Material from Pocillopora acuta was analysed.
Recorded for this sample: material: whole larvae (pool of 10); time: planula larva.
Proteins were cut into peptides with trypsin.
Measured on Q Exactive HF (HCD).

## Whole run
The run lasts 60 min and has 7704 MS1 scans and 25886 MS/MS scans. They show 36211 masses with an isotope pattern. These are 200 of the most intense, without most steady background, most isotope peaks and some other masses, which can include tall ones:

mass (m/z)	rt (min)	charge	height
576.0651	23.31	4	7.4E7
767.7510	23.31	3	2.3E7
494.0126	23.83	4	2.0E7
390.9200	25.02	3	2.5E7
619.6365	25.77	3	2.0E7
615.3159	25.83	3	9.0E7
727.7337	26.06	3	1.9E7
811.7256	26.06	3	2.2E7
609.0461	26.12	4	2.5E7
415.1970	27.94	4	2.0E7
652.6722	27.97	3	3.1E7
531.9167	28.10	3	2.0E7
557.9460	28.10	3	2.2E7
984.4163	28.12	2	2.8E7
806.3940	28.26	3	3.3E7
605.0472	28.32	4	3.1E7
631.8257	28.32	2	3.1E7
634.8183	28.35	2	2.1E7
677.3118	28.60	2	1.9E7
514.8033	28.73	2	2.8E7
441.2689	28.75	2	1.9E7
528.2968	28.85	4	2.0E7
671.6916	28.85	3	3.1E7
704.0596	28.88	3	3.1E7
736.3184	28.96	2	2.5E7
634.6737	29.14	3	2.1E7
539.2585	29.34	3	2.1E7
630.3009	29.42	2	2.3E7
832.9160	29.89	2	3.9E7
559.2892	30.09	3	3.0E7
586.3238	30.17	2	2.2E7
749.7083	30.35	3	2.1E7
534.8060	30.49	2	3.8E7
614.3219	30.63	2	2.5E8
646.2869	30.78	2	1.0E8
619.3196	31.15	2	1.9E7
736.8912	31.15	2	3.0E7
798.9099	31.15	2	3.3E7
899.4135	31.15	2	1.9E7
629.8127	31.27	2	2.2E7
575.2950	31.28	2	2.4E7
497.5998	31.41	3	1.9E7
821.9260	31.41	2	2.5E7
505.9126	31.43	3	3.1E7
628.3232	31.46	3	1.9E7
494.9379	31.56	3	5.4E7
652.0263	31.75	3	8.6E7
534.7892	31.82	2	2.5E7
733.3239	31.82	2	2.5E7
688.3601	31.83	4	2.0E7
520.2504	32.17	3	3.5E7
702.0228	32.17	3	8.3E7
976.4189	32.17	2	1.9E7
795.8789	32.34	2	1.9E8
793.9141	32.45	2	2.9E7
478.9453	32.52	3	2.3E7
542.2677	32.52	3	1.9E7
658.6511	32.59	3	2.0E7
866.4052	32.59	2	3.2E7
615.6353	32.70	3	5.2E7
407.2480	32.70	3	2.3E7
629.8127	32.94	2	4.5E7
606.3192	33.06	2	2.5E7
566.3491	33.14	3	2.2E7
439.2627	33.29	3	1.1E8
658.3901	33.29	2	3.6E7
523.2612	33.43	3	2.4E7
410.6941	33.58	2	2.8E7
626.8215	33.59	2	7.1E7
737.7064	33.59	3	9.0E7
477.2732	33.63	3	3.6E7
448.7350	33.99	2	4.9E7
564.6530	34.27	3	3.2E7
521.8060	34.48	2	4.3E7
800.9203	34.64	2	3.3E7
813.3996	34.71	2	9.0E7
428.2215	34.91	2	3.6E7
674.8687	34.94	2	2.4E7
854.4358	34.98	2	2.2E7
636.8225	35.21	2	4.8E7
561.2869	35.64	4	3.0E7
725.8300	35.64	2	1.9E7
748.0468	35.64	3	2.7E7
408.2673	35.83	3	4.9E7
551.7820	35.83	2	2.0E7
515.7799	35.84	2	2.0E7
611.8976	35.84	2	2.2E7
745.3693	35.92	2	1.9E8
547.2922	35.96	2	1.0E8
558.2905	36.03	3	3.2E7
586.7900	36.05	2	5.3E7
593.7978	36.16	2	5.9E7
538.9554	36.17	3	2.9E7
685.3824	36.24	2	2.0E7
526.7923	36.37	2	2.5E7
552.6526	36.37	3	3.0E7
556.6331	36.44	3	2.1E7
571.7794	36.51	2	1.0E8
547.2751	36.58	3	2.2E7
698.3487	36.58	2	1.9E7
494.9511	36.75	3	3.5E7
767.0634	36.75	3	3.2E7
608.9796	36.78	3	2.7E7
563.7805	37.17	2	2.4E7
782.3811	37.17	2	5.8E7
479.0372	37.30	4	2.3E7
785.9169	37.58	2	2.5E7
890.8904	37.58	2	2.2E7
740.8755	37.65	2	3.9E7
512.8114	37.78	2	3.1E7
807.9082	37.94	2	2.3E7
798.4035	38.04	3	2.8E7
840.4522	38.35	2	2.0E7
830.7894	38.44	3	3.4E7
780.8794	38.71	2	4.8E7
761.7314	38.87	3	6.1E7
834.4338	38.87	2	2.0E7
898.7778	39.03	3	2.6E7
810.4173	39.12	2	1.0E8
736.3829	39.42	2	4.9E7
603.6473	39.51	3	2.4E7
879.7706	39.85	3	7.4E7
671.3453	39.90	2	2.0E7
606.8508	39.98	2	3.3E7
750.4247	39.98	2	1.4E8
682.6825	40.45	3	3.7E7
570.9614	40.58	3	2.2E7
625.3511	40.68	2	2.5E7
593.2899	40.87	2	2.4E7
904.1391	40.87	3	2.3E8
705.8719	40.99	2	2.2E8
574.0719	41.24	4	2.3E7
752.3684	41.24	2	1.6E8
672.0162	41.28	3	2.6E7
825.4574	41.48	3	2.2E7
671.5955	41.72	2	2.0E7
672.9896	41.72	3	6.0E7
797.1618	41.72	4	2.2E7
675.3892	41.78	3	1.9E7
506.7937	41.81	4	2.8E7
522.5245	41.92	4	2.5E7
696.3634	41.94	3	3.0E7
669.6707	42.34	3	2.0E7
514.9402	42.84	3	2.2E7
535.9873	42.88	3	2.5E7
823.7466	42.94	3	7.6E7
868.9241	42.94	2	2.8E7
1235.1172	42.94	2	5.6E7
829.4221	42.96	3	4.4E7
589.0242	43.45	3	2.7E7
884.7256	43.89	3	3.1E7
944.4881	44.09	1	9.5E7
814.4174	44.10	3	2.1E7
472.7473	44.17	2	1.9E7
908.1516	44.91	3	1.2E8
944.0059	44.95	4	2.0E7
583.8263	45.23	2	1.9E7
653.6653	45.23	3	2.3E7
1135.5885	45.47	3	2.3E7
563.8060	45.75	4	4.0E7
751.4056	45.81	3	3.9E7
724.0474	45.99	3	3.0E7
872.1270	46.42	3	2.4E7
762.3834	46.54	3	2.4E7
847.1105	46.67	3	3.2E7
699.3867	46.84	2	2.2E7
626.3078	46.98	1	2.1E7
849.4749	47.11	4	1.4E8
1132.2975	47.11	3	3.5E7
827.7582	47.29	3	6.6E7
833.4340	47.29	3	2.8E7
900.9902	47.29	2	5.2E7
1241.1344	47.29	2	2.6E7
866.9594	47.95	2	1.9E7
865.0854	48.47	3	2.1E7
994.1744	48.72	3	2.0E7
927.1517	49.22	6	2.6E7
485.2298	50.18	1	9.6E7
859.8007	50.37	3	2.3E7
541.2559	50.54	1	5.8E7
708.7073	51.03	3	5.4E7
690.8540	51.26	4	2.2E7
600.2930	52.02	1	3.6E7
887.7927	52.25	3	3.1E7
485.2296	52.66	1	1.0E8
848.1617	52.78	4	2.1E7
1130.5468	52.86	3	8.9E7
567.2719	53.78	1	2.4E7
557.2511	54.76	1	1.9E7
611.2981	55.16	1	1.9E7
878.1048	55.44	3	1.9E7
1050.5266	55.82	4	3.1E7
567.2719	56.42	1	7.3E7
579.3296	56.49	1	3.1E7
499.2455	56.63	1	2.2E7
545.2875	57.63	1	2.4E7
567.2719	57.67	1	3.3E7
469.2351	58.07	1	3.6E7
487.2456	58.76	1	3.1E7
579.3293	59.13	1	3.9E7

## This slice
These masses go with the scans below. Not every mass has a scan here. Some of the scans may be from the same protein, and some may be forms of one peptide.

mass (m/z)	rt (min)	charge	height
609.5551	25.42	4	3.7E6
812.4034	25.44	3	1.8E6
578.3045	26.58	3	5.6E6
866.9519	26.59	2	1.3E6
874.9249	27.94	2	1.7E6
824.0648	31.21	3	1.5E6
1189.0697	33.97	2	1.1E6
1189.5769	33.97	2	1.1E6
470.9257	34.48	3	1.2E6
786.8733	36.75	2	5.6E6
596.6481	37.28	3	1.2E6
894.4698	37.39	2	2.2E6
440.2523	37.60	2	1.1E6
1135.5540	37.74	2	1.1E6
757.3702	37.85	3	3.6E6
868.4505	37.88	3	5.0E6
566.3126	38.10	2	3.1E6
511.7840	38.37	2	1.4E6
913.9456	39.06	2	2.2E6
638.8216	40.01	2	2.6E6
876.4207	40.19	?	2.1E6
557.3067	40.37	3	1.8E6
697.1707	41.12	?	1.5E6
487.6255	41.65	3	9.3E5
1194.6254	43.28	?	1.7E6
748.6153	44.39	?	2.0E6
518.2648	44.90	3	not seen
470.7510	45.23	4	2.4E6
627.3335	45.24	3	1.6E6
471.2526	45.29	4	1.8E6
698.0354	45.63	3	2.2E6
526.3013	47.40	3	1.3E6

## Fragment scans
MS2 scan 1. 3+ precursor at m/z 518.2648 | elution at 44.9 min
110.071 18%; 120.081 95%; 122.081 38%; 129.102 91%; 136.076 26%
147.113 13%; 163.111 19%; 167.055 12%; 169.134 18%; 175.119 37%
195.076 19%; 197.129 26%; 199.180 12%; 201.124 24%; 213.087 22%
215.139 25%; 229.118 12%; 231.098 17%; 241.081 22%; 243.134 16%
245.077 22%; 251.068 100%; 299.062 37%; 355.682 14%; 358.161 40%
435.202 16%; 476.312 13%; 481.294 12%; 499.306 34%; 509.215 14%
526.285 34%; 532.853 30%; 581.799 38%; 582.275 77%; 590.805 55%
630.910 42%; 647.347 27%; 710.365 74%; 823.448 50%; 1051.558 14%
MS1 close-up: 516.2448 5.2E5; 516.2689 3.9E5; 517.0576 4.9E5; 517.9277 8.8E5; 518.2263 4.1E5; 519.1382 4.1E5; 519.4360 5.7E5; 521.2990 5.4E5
Peak annotations: F immonium at 120.081; y1 at 175.119; int(DI-CO) at 201.124; int(EI-CO) at 215.139; int(DI) at 229.118; a2 at 231.098; b2-H2O at 241.081; int(EI) at 243.134; int(ED) at 245.077; y5^2+ at 355.682; int(IED) at 358.161; y3 at 435.202; y8^2+ at 526.285; y9-H2O^2+ at 581.799; y4 at 582.275; y9^2+ at 590.805; y10^2+ at 647.347; y5 at 710.365; y6 at 823.448; y8 at 1051.558
Putative IDs:
#1 EEIEDIIKFMER at M+1 [0.99]
Source protein: EF-hand domain-containing protein (pdam_00022096, A0A3M6UKD5, Pocillopora damicornis)

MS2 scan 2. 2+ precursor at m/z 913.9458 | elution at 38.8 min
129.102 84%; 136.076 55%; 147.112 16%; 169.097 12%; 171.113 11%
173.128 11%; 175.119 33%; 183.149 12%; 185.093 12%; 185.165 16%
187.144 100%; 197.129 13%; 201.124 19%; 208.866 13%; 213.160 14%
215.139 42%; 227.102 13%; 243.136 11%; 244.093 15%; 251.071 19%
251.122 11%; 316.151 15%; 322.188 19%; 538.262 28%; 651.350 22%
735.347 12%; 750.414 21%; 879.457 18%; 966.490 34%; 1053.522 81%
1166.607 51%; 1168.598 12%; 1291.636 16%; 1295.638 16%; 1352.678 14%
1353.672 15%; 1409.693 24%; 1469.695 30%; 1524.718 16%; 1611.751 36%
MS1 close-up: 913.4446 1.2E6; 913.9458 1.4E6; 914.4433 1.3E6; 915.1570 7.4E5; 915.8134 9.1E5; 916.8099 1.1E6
Peak annotations: int(IS-CO) at 173.128; y1 at 175.119; int(VI-CO) at 185.165; a2 at 187.144; b2-H2O at 197.129; int(IS) at 201.124; int(VI) at 213.160; b2 at 215.139; int(EL) at 243.136; int(GGE) at 244.093; int(ISD) at 316.151; y2 at 322.188; y4 at 538.262; y5 at 651.350; y6 at 750.414; y7 at 879.457; y8 at 966.490; y9 at 1053.522; y10 at 1166.607; y11 at 1295.638; y12 at 1352.678; y12 isotope at 1353.672; y13 at 1409.693; y14 at 1524.718; y15 at 1611.751
Putative IDs:
#1 TISDGGELSSEVISEFR at M+1 [0.99]
Source protein: EF-hand domain-containing protein (pdam_00022096, A0A3M6UKD5, Pocillopora damicornis)

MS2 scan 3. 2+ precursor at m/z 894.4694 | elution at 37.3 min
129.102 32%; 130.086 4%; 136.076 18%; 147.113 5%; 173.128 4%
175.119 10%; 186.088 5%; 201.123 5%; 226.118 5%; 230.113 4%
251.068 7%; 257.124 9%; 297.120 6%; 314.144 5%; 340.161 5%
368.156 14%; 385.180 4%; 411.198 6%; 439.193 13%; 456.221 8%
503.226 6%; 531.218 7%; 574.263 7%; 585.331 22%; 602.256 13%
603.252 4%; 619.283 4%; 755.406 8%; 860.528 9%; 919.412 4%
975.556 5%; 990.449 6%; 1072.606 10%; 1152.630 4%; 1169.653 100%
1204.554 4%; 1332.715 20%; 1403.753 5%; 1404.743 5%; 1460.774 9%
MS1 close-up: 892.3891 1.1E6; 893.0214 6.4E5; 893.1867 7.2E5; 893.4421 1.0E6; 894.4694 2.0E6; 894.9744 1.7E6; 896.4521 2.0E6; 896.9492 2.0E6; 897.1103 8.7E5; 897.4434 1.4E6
Peak annotations: Y immonium at 136.076; int(LS-CO) at 173.128; y1 at 175.119; int(AN) at 186.088; int(LS) at 201.123; b3 at 257.124; int(ANAG) at 314.144; b5-NH3 at 368.156; b5 at 385.180; b6-NH3 at 439.193; b6 at 456.221; y11^2+ at 585.331; b7-NH3 at 602.256; b7 at 619.283; y8 at 860.528; y9 at 975.556; y10 at 1072.606; y11-NH3 at 1152.630; y11 at 1169.653; y12 at 1332.715; y13 at 1403.753; y14 at 1460.774
Putative IDs:
#1 AANAGAYPPDLSLITSAR [0.99]
Source protein: Cytochrome c1, heme protein, mitochondrial (pdam_00018807, A0A3M6UD76, Pocillopora damicornis)

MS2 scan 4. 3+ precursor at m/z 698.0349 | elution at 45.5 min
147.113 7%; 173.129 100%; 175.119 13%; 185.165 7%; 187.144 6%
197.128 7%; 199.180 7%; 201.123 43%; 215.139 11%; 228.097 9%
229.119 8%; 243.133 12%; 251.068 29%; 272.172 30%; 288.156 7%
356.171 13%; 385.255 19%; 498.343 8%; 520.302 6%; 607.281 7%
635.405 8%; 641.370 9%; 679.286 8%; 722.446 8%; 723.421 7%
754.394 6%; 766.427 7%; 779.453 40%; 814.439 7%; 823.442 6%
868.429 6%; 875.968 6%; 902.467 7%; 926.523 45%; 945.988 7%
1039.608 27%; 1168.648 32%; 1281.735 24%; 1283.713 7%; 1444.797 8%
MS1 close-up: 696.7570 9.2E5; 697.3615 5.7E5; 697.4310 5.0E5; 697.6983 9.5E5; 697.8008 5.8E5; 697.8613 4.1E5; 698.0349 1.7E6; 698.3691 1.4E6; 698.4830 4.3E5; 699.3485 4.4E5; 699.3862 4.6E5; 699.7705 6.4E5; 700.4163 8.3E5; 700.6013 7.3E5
Peak annotations: a2 at 173.129; y1 at 175.119; b2 at 201.123; int(LE-CO) at 215.139; int(LE) at 243.133; y2 at 272.172; b3 at 288.156; y3 at 385.255; y4 at 498.343; y9^2+ at 520.302; y5 at 635.405; y11^2+ at 641.370; y13^2+ at 766.427; y7 at 779.453; y14-H2O^2+ at 814.439; y14^2+ at 823.442; y16^2+ at 902.467; y8 at 926.523; y17^2+ at 945.988; y9 at 1039.608; y10 at 1168.648; y11 at 1281.735; y12 at 1444.797
Putative IDs:
#1 SLSSANSYLELFGSHILPR at M+1 [0.99]
Source protein: Afadin (pdam_00007299, A0A3M6V1P8, Pocillopora damicornis)

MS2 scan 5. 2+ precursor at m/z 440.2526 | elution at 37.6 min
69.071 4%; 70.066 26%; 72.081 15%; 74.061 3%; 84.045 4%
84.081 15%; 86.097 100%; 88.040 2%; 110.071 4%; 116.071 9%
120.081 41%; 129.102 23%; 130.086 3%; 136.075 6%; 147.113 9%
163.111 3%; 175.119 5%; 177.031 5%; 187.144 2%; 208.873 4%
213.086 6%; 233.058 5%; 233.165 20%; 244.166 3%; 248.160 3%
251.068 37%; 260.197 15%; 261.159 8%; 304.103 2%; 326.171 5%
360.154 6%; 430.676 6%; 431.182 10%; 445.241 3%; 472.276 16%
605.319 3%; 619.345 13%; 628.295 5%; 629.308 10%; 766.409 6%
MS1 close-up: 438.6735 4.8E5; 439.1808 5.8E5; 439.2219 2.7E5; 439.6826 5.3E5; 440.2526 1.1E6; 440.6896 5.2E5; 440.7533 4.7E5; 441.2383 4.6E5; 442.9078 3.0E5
Peak annotations: P immonium at 70.066; K-NH3 immonium at 84.081; L/I immonium at 86.097; D immonium at 88.040; F immonium at 120.081; y1-H2O at 129.102; y1-NH3 at 130.086; y1 at 147.113; int(PD) at 213.086; a2 at 233.165; y2 at 260.197; b2 at 261.159; int(PDI) at 326.171; int(FPD) at 360.154; y4 at 472.276; y5 at 619.345; y6 at 766.409
Putative IDs:
#1 IFFPDIK [0.95]
Source protein: Uncharacterized protein (pdam_00012790, A0A3M6TIY7, Pocillopora damicornis)

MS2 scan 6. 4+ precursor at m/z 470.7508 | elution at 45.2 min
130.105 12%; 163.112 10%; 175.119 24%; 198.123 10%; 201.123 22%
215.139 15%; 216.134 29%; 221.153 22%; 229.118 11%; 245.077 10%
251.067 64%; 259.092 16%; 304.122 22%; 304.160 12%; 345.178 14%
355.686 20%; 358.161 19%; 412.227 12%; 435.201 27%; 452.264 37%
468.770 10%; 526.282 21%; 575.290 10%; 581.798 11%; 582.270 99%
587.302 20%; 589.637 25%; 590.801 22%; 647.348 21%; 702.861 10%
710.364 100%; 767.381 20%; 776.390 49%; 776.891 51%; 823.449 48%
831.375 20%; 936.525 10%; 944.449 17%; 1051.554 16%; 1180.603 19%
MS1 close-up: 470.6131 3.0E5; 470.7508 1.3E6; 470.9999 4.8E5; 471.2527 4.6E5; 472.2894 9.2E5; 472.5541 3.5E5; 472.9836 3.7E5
Peak annotations: y1 at 175.119; int(SK-H2O) at 198.123; b2 at 201.123; int(SK) at 216.134; int(DI) at 229.118; int(ED) at 245.077; int(EE) at 259.092; y2 at 304.160; int(SKE) at 345.178; y5^2+ at 355.686; int(IED) at 358.161; y6^2+ at 412.227; y3 at 435.201; y7^2+ at 468.770; y8^2+ at 526.282; y9-H2O^2+ at 581.798; y4 at 582.270; b5 at 587.302; y14^3+ at 589.637; y9^2+ at 590.801; y10^2+ at 647.348; y11-H2O^2+ at 702.861; y5 at 710.364; y12-H2O^2+ at 767.381; y12^2+ at 776.390; y12^2+ isotope at 776.891; y6 at 823.449; y7 at 936.525; b8 at 944.449; y8 at 1051.554; y9 at 1180.603
Putative IDs:
#1 ISKEEIEDIIKFMER [0.99]
Source protein: EF-hand domain-containing protein (pdam_00022096, A0A3M6UKD5, Pocillopora damicornis)

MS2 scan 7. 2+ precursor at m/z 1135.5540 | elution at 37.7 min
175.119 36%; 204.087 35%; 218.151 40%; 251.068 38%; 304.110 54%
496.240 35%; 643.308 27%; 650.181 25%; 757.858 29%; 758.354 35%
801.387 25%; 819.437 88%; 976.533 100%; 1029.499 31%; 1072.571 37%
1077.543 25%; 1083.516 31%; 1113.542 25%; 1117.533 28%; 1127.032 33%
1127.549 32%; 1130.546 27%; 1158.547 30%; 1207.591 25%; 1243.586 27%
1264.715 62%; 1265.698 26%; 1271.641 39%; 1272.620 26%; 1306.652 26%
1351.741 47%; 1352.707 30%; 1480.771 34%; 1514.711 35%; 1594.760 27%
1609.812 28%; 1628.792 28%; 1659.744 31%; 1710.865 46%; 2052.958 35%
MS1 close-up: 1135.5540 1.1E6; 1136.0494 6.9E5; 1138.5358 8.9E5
Peak annotations: y2 at 218.151; y4 at 496.240; y5 at 643.308; b13^2+ at 757.858; b13^2+ isotope at 758.354; b7 at 801.387; b9 at 1029.499; y18-NH3^2+ at 1083.516; parent-NH3^2+ at 1127.032; a10 at 1130.546; b10 at 1158.547; b11 at 1271.641; b13 at 1514.711; b17 at 2052.958
Putative IDs:
#1 SSINRQDVEEINELFYDAK [0.90]
Source protein: RuvB-like helicase (PMEA_00005948, A0AAU9WJ18, Pocillopora meandrina)

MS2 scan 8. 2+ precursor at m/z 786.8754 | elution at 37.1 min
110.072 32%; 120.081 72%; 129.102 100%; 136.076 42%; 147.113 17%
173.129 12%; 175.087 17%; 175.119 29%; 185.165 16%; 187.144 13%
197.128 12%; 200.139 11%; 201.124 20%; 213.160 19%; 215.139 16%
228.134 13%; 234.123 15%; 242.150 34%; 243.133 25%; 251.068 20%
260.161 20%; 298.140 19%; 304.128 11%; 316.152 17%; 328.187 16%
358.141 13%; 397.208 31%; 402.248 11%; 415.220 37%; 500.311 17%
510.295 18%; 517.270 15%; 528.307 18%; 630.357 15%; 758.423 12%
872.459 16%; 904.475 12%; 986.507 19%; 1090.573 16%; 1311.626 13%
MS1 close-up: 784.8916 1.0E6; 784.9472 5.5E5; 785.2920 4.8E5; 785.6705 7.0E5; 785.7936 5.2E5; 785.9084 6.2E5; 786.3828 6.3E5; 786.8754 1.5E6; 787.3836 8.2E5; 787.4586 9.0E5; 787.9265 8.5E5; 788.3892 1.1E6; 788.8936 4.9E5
Peak annotations: none made
Putative IDs: no peptide assigned

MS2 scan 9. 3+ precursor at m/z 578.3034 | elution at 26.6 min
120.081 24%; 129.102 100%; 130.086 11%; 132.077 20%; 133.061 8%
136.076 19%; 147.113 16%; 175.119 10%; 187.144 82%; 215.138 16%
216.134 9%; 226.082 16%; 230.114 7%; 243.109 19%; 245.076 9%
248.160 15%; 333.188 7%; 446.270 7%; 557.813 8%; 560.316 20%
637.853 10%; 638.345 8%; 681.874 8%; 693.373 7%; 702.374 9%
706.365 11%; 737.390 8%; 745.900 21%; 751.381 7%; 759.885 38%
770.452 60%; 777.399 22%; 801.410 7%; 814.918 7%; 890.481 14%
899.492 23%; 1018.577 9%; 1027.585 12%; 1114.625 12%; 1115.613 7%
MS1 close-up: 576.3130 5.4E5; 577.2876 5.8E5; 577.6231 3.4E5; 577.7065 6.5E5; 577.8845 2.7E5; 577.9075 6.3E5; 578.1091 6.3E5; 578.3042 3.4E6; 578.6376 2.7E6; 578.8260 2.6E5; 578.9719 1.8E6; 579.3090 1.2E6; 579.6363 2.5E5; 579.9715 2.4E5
Peak annotations: F immonium at 120.081; y1 at 175.119; b2-NH3 at 226.082; int(GAT) at 230.114; b2 at 243.109; y3 at 333.188; y4 at 446.270; y10^2+ at 557.813; y5 at 560.316; y12^2+ at 681.874; y14-NH3^2+ at 737.390; y14^2+ at 745.900; b14^2+ at 751.381; y7 at 770.452; y15-NH3^2+ at 801.410; y8 at 899.492; y9 at 1027.585; y10 at 1114.625
Putative IDs:
#1 NQGATFSKEPLNLTGR [0.99]
Source protein: Large ribosomal subunit protein eL28 (pdam_00017410, A0A3M6V506, Pocillopora damicornis)

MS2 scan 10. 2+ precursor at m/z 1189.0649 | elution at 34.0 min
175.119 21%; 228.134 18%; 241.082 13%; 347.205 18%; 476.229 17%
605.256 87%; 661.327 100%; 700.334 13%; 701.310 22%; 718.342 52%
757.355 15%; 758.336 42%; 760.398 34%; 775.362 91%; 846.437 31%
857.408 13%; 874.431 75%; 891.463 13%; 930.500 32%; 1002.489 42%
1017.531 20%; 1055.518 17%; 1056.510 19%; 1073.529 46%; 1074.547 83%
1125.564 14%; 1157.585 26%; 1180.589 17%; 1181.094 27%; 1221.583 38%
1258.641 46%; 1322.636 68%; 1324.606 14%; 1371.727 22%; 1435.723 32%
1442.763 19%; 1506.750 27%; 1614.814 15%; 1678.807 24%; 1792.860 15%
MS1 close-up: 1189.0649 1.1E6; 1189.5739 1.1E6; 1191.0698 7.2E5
Peak annotations: y1 at 175.119; b3 at 228.134; y3 at 347.205; y6 at 661.327; y7 at 760.398; y9 at 930.500; y10 at 1017.531; y11 at 1074.547; y12-CH4SO at 1157.585; y12 at 1221.583; y13-CH4SO at 1258.641; y13 at 1322.636; y14-CH4SO at 1371.727; y14 at 1435.723; y15-CH4SO at 1442.763; y15 at 1506.750; y17-CH4SO at 1614.814; y17 at 1678.807; y18 at 1792.860
Putative IDs:
#1 GLGLDENGDALTM(ox)GSGLVGQETAR [0.99]
Source protein: RuvB-like helicase (PMEA_00005948, A0AAU9WJ18, Pocillopora meandrina)

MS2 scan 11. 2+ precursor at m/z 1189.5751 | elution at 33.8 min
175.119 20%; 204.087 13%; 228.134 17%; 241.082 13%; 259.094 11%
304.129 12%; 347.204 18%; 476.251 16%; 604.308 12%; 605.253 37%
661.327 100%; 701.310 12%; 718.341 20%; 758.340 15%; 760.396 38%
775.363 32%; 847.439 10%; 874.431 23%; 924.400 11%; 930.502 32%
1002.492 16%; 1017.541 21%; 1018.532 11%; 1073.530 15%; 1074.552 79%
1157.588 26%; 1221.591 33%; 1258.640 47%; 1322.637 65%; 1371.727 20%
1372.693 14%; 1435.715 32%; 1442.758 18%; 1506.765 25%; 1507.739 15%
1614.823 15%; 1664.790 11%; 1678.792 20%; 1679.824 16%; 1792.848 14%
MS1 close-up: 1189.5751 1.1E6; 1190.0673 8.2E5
Peak annotations: y1 at 175.119; b3 at 228.134; y3 at 347.204; y4 at 476.251; y5 at 604.308; y6 at 661.327; y7 at 760.396; b10-H2O at 924.400; y9 at 930.502; y10 at 1017.541; y11 at 1074.552; y12-CH4SO at 1157.588; y12 at 1221.591; y13-CH4SO at 1258.640; y13 at 1322.637; y14-CH4SO at 1371.727; y14 at 1435.715; y15-CH4SO at 1442.758; y15 at 1506.765; y18 at 1792.848
Putative IDs:
#1 GLGLDENGDALTM(ox)GSGLVGQETAR at M+1 [0.99]
Source protein: RuvB-like helicase (PMEA_00005948, A0AAU9WJ18, Pocillopora meandrina)

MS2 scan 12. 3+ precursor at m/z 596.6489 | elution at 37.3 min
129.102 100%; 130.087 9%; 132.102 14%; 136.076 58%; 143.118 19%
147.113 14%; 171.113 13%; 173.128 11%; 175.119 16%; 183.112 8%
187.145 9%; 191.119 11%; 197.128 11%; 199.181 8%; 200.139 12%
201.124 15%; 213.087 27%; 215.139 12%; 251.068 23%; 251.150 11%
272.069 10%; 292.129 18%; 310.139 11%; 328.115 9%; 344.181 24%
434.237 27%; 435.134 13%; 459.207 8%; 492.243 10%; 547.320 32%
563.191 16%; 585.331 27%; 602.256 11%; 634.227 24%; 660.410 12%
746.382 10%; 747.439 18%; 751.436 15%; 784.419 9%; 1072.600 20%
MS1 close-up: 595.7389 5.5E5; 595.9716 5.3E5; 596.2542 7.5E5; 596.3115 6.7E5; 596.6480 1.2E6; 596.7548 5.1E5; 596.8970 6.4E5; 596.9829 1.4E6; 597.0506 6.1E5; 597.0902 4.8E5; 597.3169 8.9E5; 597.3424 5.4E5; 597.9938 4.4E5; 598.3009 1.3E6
The same neutral mass as scan 3, in a different charge state and at about the same time. Recurring here: that scan's y1, y10 and y11^2+.
Peak annotations: Y immonium at 136.076; y1 at 175.119; int(GAY) at 292.129; int(PPD) at 310.139; y4 at 434.237; y5 at 547.320; y11^2+ at 585.331; b7-NH3 at 602.256; y6 at 660.410; y7 at 747.439; y10 at 1072.600
Putative IDs:
#1 AANAGAYPPDLSLITSAR [0.90]
Source protein: Cytochrome c1, heme protein, mitochondrial (pdam_00018807, A0A3M6UD76, Pocillopora damicornis)

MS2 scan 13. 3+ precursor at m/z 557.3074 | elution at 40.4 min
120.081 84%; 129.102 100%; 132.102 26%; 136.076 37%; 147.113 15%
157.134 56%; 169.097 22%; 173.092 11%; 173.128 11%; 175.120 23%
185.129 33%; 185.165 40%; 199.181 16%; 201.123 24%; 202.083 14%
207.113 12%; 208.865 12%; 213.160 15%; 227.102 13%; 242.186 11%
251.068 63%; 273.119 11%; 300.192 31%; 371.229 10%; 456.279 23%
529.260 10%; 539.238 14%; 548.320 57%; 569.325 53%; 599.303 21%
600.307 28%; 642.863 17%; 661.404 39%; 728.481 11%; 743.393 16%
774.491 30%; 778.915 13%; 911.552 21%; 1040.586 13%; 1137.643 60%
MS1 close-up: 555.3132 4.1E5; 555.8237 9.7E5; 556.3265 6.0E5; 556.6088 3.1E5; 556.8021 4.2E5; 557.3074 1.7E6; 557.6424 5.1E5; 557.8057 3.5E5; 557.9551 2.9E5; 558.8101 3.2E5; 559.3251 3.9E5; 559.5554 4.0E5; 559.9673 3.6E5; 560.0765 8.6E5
Peak annotations: F immonium at 120.081; Y immonium at 136.076; a2 at 157.134; y1 at 175.120; b2 at 185.129; int(NS) at 202.083; int(PE) at 227.102; int(ANS) at 273.119; y7^2+ at 456.279; y4 at 548.320; y9^2+ at 569.325; y10^2+ at 642.863; y5 at 661.404; y12^2+ at 743.393; y6 at 774.491; y13^2+ at 778.915; y7 at 911.552; y8 at 1040.586; y9 at 1137.643
Putative IDs:
#1 LANSFPEHLLPYLR [0.99]
Source protein: Afadin (pdam_00007299, A0A3M6V1P8, Pocillopora damicornis)

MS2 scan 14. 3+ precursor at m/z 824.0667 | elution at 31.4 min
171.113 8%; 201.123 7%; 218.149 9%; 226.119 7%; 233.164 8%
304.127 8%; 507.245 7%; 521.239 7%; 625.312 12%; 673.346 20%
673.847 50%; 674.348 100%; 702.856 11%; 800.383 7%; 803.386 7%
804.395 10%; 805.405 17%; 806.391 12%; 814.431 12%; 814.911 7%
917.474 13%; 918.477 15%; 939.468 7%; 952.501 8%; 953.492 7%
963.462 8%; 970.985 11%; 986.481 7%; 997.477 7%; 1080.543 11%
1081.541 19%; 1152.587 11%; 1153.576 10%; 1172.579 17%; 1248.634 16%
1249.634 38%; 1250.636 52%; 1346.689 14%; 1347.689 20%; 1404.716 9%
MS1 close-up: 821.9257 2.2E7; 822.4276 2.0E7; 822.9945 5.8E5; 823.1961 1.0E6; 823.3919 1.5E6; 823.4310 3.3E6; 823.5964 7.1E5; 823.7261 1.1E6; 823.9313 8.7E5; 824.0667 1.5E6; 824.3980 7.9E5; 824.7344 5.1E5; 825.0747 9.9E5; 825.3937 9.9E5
Peak annotations: y8 at 952.501; y17^2+ at 997.477; y10 at 1172.579
Putative IDs:
#1 EAFKAYDTENKGYFTSDELLK at M+1 [0.60]
Source protein: EF-hand domain-containing protein (pdam_00022096, A0A3M6UKD5, Pocillopora damicornis), if the peptide is right

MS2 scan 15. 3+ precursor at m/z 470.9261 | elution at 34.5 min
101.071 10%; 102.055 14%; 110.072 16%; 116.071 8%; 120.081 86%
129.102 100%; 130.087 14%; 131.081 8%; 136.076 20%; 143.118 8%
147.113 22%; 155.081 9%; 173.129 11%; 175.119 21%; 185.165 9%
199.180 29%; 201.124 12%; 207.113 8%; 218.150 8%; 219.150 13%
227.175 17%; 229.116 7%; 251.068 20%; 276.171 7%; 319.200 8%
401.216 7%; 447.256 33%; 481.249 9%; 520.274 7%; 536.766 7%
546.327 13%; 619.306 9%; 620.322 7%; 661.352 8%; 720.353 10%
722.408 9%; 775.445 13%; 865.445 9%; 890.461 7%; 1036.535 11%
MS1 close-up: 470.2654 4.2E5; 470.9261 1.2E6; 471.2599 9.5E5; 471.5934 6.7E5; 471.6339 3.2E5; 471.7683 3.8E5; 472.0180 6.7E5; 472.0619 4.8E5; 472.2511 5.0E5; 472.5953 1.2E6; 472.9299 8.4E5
Peak annotations: F immonium at 120.081; y1-H2O at 129.102; y1-NH3 at 130.087; y1 at 147.113; y2-NH3 at 201.124; y2 at 218.150; a2 at 219.150; y3 at 319.200; y5 at 447.256; y6 at 546.327; y7 at 661.352; b7 at 865.445; y10 at 1036.535
Putative IDs:
#1 VFKFDLDVGATAK [0.99]
Source protein: Dolichyl-diphosphooligosaccharide--protein glycosyltransferase subunit 2 (pdam_00014137, A0A3M6UMH3, Pocillopora damicornis)

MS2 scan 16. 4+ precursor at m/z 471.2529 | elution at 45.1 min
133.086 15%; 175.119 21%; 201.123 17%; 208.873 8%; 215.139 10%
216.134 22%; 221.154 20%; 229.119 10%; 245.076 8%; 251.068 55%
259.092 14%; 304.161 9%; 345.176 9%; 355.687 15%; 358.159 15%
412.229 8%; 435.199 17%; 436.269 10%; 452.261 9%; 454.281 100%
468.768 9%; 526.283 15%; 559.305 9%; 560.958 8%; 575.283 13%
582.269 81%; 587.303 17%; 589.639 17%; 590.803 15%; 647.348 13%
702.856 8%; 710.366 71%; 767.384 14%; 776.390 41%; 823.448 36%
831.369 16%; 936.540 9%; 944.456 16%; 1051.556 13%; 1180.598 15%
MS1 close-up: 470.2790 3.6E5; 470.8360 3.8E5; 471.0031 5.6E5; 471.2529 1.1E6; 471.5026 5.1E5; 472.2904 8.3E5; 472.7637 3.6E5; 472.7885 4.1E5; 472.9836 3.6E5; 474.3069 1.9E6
Peak annotations: y1 at 175.119; b2 at 201.123; int(SK) at 216.134; int(DI) at 229.119; int(ED) at 245.076; int(EE) at 259.092; y2 at 304.161; int(SKE) at 345.176; y5^2+ at 355.687; int(IED) at 358.159; y6^2+ at 412.229; y3 at 435.199; y7^2+ at 468.768; y8^2+ at 526.283; a5 at 559.305; y4 at 582.269; b5 at 587.303; y14^3+ at 589.639; y9^2+ at 590.803; y10^2+ at 647.348; y11-H2O^2+ at 702.856; y5 at 710.366; y12-H2O^2+ at 767.384; y12^2+ at 776.390; y6 at 823.448; y7 at 936.540; b8 at 944.456; y8 at 1051.556; y9 at 1180.598
Putative IDs:
#1 ISKEEIEDIIKFMER at M+2 [0.99]
Source protein: EF-hand domain-containing protein (pdam_00022096, A0A3M6UKD5, Pocillopora damicornis)

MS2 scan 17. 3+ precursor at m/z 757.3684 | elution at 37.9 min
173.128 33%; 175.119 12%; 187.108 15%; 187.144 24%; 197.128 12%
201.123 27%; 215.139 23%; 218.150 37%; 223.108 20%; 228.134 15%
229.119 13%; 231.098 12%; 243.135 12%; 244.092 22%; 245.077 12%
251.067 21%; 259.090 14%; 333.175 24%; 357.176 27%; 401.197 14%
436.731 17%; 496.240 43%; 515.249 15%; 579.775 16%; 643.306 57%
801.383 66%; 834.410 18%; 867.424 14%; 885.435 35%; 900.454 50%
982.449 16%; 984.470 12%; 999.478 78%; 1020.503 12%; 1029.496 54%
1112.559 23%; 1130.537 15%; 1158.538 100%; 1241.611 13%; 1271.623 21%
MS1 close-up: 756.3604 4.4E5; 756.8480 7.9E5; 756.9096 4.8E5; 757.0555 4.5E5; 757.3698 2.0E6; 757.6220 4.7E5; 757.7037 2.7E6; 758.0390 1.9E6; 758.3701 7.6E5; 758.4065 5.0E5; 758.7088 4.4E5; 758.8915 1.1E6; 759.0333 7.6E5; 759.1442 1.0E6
Same neutral mass as scan 7, in a different charge state and at about the same time. Shared peaks include scan 7's b7, b9, b10, b11, y2, y4 and y5.
Peak annotations: y2-NH3 at 201.123; int(EI-CO) at 215.139; y2 at 218.150; int(IN) at 228.134; int(VE) at 229.119; int(EI) at 243.135; int(QD) at 244.092; y3 at 333.175; int(EIN) at 357.176; b7^2+ at 401.197; y4 at 496.240; b9^2+ at 515.249; b10^2+ at 579.775; y5 at 643.306; b7 at 801.383; y7-H2O at 867.424; y7 at 885.435; b8 at 900.454; y8-NH3 at 982.449; y8 at 999.478; b9 at 1029.496; y9 at 1112.559; a10 at 1130.537; b10 at 1158.538; y10 at 1241.611; b11 at 1271.623
Putative IDs:
#1 SSINRQDVEEINELFYDAK [0.99]
Source protein: RuvB-like helicase (PMEA_00005948, A0AAU9WJ18, Pocillopora meandrina)

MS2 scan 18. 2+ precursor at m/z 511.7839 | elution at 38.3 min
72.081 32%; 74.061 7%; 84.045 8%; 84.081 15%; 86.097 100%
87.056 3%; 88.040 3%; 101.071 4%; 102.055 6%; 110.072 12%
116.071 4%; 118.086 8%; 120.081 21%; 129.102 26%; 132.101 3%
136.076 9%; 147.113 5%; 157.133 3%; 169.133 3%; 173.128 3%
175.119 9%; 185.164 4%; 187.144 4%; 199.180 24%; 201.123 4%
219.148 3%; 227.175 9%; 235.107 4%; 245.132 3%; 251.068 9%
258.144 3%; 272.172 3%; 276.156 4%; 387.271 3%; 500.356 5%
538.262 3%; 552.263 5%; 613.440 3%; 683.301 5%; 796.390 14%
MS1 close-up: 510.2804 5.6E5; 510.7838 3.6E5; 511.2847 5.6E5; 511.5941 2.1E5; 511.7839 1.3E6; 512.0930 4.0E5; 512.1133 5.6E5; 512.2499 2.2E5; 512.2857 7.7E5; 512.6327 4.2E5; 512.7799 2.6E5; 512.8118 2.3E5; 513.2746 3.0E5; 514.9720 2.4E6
Peak annotations: E-H2O immonium at 84.045; K-NH3 immonium at 84.081; L/I immonium at 86.097; E immonium at 102.055; F immonium at 120.081; y1-H2O at 129.102; y1 at 147.113; a2 at 199.180; b2 at 227.175; int(LM) at 245.132; y2-H2O at 258.144; y2 at 276.156; y4 at 552.263; y5 at 683.301; y6 at 796.390
Putative IDs:
#1 LILMFEEK [0.99]
Source protein: EF-hand domain-containing protein (PMEA_00022043, A0AAU9VSZ1, Pocillopora meandrina)

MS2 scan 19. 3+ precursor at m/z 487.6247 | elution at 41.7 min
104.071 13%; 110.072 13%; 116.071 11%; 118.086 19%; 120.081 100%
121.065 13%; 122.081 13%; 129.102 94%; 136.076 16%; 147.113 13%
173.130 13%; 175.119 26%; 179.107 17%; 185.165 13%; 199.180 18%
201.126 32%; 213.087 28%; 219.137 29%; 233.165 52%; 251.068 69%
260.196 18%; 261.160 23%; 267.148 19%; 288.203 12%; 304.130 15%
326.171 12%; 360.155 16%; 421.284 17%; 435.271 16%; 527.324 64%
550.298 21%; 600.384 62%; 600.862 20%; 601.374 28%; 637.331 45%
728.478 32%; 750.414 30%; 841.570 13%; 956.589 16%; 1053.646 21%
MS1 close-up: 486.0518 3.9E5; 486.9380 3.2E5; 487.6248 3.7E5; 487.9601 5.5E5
Compared with scan 5, the neutral mass is about 581.36 Da heavier. Shared peaks include scan 5's b2. Moved by the same mass: that scan's y1 to 728.478 (y7 here), y2 to 841.570 (y8 here), y4 to 1053.646 (y10 here).
Peak annotations: F immonium at 120.081; y1 at 175.119; int(PD) at 213.087; a2 at 233.165; b2 at 261.160; y2 at 288.203; int(PDI) at 326.171; int(FPD) at 360.155; y8^2+ at 421.284; y10^2+ at 527.324; y6 at 600.384; y11^2+ at 600.862; y7 at 728.478; y8 at 841.570; y9 at 956.589; y10 at 1053.646
Putative IDs:
#1 IFFPDIKGVGVLR [0.99]
Source protein: Uncharacterized protein (pdam_00012790, A0A3M6TIY7, Pocillopora damicornis)

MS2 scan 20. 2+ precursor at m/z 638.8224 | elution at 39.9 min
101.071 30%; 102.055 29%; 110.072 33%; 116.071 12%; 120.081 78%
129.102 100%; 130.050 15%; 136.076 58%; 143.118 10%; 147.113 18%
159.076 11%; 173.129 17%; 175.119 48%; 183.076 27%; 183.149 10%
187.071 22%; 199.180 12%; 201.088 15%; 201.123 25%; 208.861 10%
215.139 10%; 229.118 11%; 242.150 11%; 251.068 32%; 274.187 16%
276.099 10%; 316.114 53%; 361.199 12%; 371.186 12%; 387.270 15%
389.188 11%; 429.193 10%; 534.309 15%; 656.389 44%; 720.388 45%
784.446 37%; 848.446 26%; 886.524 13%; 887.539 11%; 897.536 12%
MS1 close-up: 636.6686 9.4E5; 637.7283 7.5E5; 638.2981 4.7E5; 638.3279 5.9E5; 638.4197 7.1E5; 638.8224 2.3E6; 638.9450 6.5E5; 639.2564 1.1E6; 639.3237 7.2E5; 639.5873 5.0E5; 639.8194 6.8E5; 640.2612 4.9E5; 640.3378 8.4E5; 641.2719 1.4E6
Peak annotations: Q immonium at 101.071; a1 at 102.055; b1 at 130.050; y1 at 175.119; b2-H2O at 183.076; b2 at 201.088; y2 at 274.187; b3 at 316.114; y3 at 387.270; b4 at 429.193; y4 at 534.309; y5-CH4SO at 656.389; y5 at 720.388; y6-CH4SO at 784.446; y6 at 848.446; y7-CH4SO at 897.536
Putative IDs:
#1 (ac)-SADLQWM(ox)IVR [0.99]
Source protein: Large ribosomal subunit protein eL28 (pdam_00017410, A0A3M6V506, Pocillopora damicornis)

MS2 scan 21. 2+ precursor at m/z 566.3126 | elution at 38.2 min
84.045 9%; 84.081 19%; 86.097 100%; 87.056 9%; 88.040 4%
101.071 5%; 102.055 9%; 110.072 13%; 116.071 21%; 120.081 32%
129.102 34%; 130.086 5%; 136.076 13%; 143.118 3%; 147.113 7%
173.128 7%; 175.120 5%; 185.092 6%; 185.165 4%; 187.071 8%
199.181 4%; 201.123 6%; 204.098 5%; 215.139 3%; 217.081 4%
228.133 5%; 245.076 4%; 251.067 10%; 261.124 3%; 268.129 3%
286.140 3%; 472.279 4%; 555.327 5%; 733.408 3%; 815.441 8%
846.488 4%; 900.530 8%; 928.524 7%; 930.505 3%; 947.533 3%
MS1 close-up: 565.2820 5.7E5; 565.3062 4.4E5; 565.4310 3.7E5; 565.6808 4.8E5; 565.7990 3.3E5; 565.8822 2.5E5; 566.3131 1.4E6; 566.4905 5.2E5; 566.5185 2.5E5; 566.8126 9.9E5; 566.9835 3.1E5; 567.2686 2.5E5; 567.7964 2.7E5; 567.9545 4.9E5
Peak annotations: L/I immonium at 86.097; N immonium at 87.056; F immonium at 120.081; int(IS-CO) at 173.128; y1 at 175.120; b2 at 185.092; int(IS) at 201.123; int(TI) at 215.139; b3-H2O at 268.129; b3 at 286.140; y6 at 733.408; y7 at 846.488; y8-NH3 at 930.505; y8 at 947.533
Putative IDs:
#1 SPTISPNFLR [0.60]
Source protein: Uncharacterized protein (pdam_00005918, A0A3M6TBB3, Pocillopora damicornis), if the peptide is right

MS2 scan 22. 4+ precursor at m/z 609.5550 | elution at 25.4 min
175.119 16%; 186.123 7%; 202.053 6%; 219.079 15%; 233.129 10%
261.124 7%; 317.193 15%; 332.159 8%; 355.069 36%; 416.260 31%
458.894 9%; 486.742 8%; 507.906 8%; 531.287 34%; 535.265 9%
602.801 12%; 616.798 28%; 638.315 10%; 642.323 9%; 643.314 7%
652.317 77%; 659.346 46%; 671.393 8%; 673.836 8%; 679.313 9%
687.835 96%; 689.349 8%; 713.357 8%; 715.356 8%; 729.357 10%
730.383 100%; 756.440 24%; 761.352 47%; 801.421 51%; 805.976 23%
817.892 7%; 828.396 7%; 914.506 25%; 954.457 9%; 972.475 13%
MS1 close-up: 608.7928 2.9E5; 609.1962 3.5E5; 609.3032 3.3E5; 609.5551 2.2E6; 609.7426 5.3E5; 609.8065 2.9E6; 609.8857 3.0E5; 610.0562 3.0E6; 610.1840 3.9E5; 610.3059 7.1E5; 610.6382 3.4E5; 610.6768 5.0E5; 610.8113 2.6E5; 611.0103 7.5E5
Peak annotations: y1 at 175.119; int(AM(ox)) at 219.079; int(PY-CO) at 233.129; int(PY) at 261.124; y3 at 317.193; int(PYA) at 332.159; y4 at 416.260; b13^3+ at 458.894; b9^2+ at 486.742; b14^3+ at 507.906; y5 at 531.287; b10^2+ at 535.265; b11^2+ at 616.798; y6-NH3 at 642.323; b12-H2O^2+ at 643.314; b12^2+ at 652.317; y6 at 659.346; b13^2+ at 687.835; y7-NH3 at 713.357; y7 at 730.383; b14^2+ at 761.352; y8 at 801.421; b15^2+ at 817.892; y9 at 914.506; b9-H2O at 954.457; b9 at 972.475
Putative IDs:
#1 VKADRDEASPYAAM(ox)LAAQDVAAR [0.99]
Source protein: 40S ribosomal protein S14 (pdam_00005079, A0A3M6T6N6, Pocillopora damicornis)

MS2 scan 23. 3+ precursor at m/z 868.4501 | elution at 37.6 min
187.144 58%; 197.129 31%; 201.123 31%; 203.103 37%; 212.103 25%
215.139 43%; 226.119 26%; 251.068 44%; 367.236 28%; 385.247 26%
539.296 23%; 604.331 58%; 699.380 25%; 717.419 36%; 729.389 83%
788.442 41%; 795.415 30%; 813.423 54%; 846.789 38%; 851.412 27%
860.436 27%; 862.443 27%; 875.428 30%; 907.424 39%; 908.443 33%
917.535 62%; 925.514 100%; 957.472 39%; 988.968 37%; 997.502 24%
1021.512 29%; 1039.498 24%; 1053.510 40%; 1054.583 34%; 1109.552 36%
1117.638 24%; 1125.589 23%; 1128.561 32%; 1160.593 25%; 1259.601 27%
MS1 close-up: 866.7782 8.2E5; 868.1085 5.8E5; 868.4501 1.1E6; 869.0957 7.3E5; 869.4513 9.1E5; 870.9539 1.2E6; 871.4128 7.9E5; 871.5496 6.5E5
Peak annotations: y4-NH3^2+ at 201.123; y6 at 604.331; b6 at 699.380; y7 at 717.419; b7-H2O at 795.415; b7 at 813.423; y9 at 917.535; b9 at 1054.583; y11 at 1117.638; b10 at 1125.589
Putative IDs:
#1 IRAQTENIQADDESLSLLGEIGTK at M+2 [0.90]
Source protein: RuvB-like helicase (PMEA_00005948, A0AAU9WJ18, Pocillopora meandrina)

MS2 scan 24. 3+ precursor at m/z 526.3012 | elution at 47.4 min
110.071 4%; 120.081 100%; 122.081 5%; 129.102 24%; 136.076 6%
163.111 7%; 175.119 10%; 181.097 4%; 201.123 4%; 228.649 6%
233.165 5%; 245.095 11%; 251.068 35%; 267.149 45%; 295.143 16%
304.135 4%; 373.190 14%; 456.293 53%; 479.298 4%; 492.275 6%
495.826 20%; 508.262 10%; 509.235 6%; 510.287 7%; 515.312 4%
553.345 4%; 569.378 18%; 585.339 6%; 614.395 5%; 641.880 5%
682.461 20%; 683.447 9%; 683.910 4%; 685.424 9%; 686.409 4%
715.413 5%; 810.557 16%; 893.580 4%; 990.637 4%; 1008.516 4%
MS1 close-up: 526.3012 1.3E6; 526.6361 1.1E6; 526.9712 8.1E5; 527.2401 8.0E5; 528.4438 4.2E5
Peak annotations: F immonium at 120.081; y1 at 175.119; y4^2+ at 228.649; int(PM(ox)) at 245.095; a2 at 267.149; b2 at 295.143; int(PM(ox)K) at 373.190; y4 at 456.293; y8^2+ at 479.298; y5 at 569.378; y10^2+ at 585.339; y11^2+ at 641.880; y6 at 682.461; y12^2+ at 715.413; y7 at 810.557; b8 at 1008.516
Putative IDs:
#1 FFIDPM(ox)KLLPLAR [0.99]
Source protein: H/ACA ribonucleoprotein complex subunit (PMEA_00005974, A0AAU9WID2, Pocillopora meandrina)

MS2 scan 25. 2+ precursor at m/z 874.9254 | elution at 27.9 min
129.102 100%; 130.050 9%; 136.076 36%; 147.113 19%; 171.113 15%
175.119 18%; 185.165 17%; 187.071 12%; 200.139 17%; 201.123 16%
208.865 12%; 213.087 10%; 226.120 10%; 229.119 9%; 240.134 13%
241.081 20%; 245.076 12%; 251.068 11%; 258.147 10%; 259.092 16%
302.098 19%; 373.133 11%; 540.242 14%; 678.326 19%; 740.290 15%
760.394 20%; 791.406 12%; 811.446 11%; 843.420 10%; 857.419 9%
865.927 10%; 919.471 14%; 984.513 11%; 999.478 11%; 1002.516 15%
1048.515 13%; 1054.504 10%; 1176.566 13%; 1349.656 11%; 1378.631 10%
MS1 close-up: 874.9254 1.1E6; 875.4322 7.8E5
Peak annotations: b2 at 171.113; y1 at 175.119; int(GLS-H2O) at 240.134; int(GLS) at 258.147; int(DQE) at 373.133; y5 at 678.326; y6 at 791.406; parent-H2O^2+ at 865.927; y7 at 919.471; y8-CH4SO at 984.513; y8 at 1048.515; b10-NH3 at 1054.504; y9 at 1176.566; y11 at 1378.631
Putative IDs:
#1 LGLSSDQEQLNEM(ox)IR [0.95]
Source protein: EF-hand domain-containing protein (pdam_00022096, A0A3M6UKD5, Pocillopora damicornis)

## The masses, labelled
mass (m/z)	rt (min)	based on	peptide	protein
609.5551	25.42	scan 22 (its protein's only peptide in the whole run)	VKADRDEASPYAAM(ox)LAAQDVAAR	40S ribosomal protein S14 (A0A3M6T6N6) (rests on one peptide)
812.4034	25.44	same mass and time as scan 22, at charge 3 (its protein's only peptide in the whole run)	VKADRDEASPYAAM(ox)LAAQDVAAR	40S ribosomal protein S14 (A0A3M6T6N6) (rests on one peptide)
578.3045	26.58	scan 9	NQGATFSKEPLNLTGR	Large ribosomal subunit protein eL28 (A0A3M6V506)
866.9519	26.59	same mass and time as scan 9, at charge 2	NQGATFSKEPLNLTGR	Large ribosomal subunit protein eL28 (A0A3M6V506)
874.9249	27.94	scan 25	LGLSSDQEQLNEM(ox)IR	EF-hand domain-containing protein (A0A3M6UKD5)
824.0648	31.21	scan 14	EAFKAYDTENKGYFTSDELLK at M+1 (uncertain)	EF-hand domain-containing protein (A0A3M6UKD5), if the peptide is right
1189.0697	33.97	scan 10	GLGLDENGDALTM(ox)GSGLVGQETAR	RuvB-like helicase (A0AAU9WJ18)
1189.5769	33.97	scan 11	GLGLDENGDALTM(ox)GSGLVGQETAR at M+1	RuvB-like helicase (A0AAU9WJ18)
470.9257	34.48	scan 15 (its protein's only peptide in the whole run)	VFKFDLDVGATAK	Dolichyl-diphosphooligosaccharide--protein glycosyltransferase subunit 2 (A0A3M6UMH3) (rests on one peptide)
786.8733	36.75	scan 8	unassigned	-
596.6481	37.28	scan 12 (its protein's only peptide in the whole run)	AANAGAYPPDLSLITSAR	Cytochrome c1, heme protein, mitochondrial (A0A3M6UD76) (rests on one peptide)
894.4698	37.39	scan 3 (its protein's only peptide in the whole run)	AANAGAYPPDLSLITSAR	Cytochrome c1, heme protein, mitochondrial (A0A3M6UD76) (rests on one peptide)
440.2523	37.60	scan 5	IFFPDIK	Uncharacterized protein (A0A3M6TIY7)
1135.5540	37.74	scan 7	SSINRQDVEEINELFYDAK	RuvB-like helicase (A0AAU9WJ18)
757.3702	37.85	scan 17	SSINRQDVEEINELFYDAK	RuvB-like helicase (A0AAU9WJ18)
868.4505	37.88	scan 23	IRAQTENIQADDESLSLLGEIGTK at M+2	RuvB-like helicase (A0AAU9WJ18)
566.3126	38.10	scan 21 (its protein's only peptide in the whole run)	SPTISPNFLR (uncertain)	Uncharacterized protein (A0A3M6TBB3), if the peptide is right (rests on one peptide)
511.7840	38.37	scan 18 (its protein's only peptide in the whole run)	LILMFEEK	EF-hand domain-containing protein (A0AAU9VSZ1) (rests on one peptide)
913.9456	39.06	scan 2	TISDGGELSSEVISEFR at M+1	EF-hand domain-containing protein (A0A3M6UKD5)
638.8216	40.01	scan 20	(ac)-SADLQWM(ox)IVR	Large ribosomal subunit protein eL28 (A0A3M6V506)
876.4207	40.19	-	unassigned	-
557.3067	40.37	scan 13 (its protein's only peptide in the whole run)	LANSFPEHLLPYLR	Afadin (A0A3M6V1P8) (rests on one peptide)
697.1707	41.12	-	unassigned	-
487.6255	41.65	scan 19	IFFPDIKGVGVLR	Uncharacterized protein (A0A3M6TIY7)
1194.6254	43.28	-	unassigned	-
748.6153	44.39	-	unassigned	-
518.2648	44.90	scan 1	EEIEDIIKFMER at M+1	EF-hand domain-containing protein (A0A3M6UKD5)
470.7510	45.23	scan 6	ISKEEIEDIIKFMER	EF-hand domain-containing protein (A0A3M6UKD5)
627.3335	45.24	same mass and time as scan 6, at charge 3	ISKEEIEDIIKFMER	EF-hand domain-containing protein (A0A3M6UKD5)
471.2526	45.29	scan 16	ISKEEIEDIIKFMER at M+2	EF-hand domain-containing protein (A0A3M6UKD5)
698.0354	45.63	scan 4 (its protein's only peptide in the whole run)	SLSSANSYLELFGSHILPR at M+1	Afadin (A0A3M6V1P8) (rests on one peptide)
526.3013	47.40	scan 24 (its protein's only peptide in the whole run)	FFIDPM(ox)KLLPLAR	H/ACA ribonucleoprotein complex subunit (A0AAU9WID2) (rests on one peptide)

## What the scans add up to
- Scans 1, 2, 6, 16 and 25: 4 peptides of EF-hand domain-containing protein (pdam_00022096, A0A3M6UKD5, Pocillopora damicornis). These scans cover residues 121-135, 216-232 and 258-272 of its 370 residues. Scan 14 may belong here too.
- Scans 4 and 13: 2 peptides of Afadin (pdam_00007299, A0A3M6V1P8, Pocillopora damicornis). These scans cover residues 390-403 and 433-451 of its 2273 residues.
- Scans 5 and 19: 2 peptides of Uncharacterized protein (pdam_00012790, A0A3M6TIY7, Pocillopora damicornis). These scans cover residues 1235-1247 of its 1390 residues.
- Scans 7, 10, 11, 17 and 23: 3 peptides of RuvB-like helicase (PMEA_00005948, A0AAU9WJ18, Pocillopora meandrina). These scans cover residues 23-46, 383-406 and 429-447 of its 462 residues.
- Scans 9 and 20: 2 peptides of Large ribosomal subunit protein eL28 (pdam_00017410, A0A3M6V506, Pocillopora damicornis). These scans cover residues 2-11 and 20-35 of its 137 residues.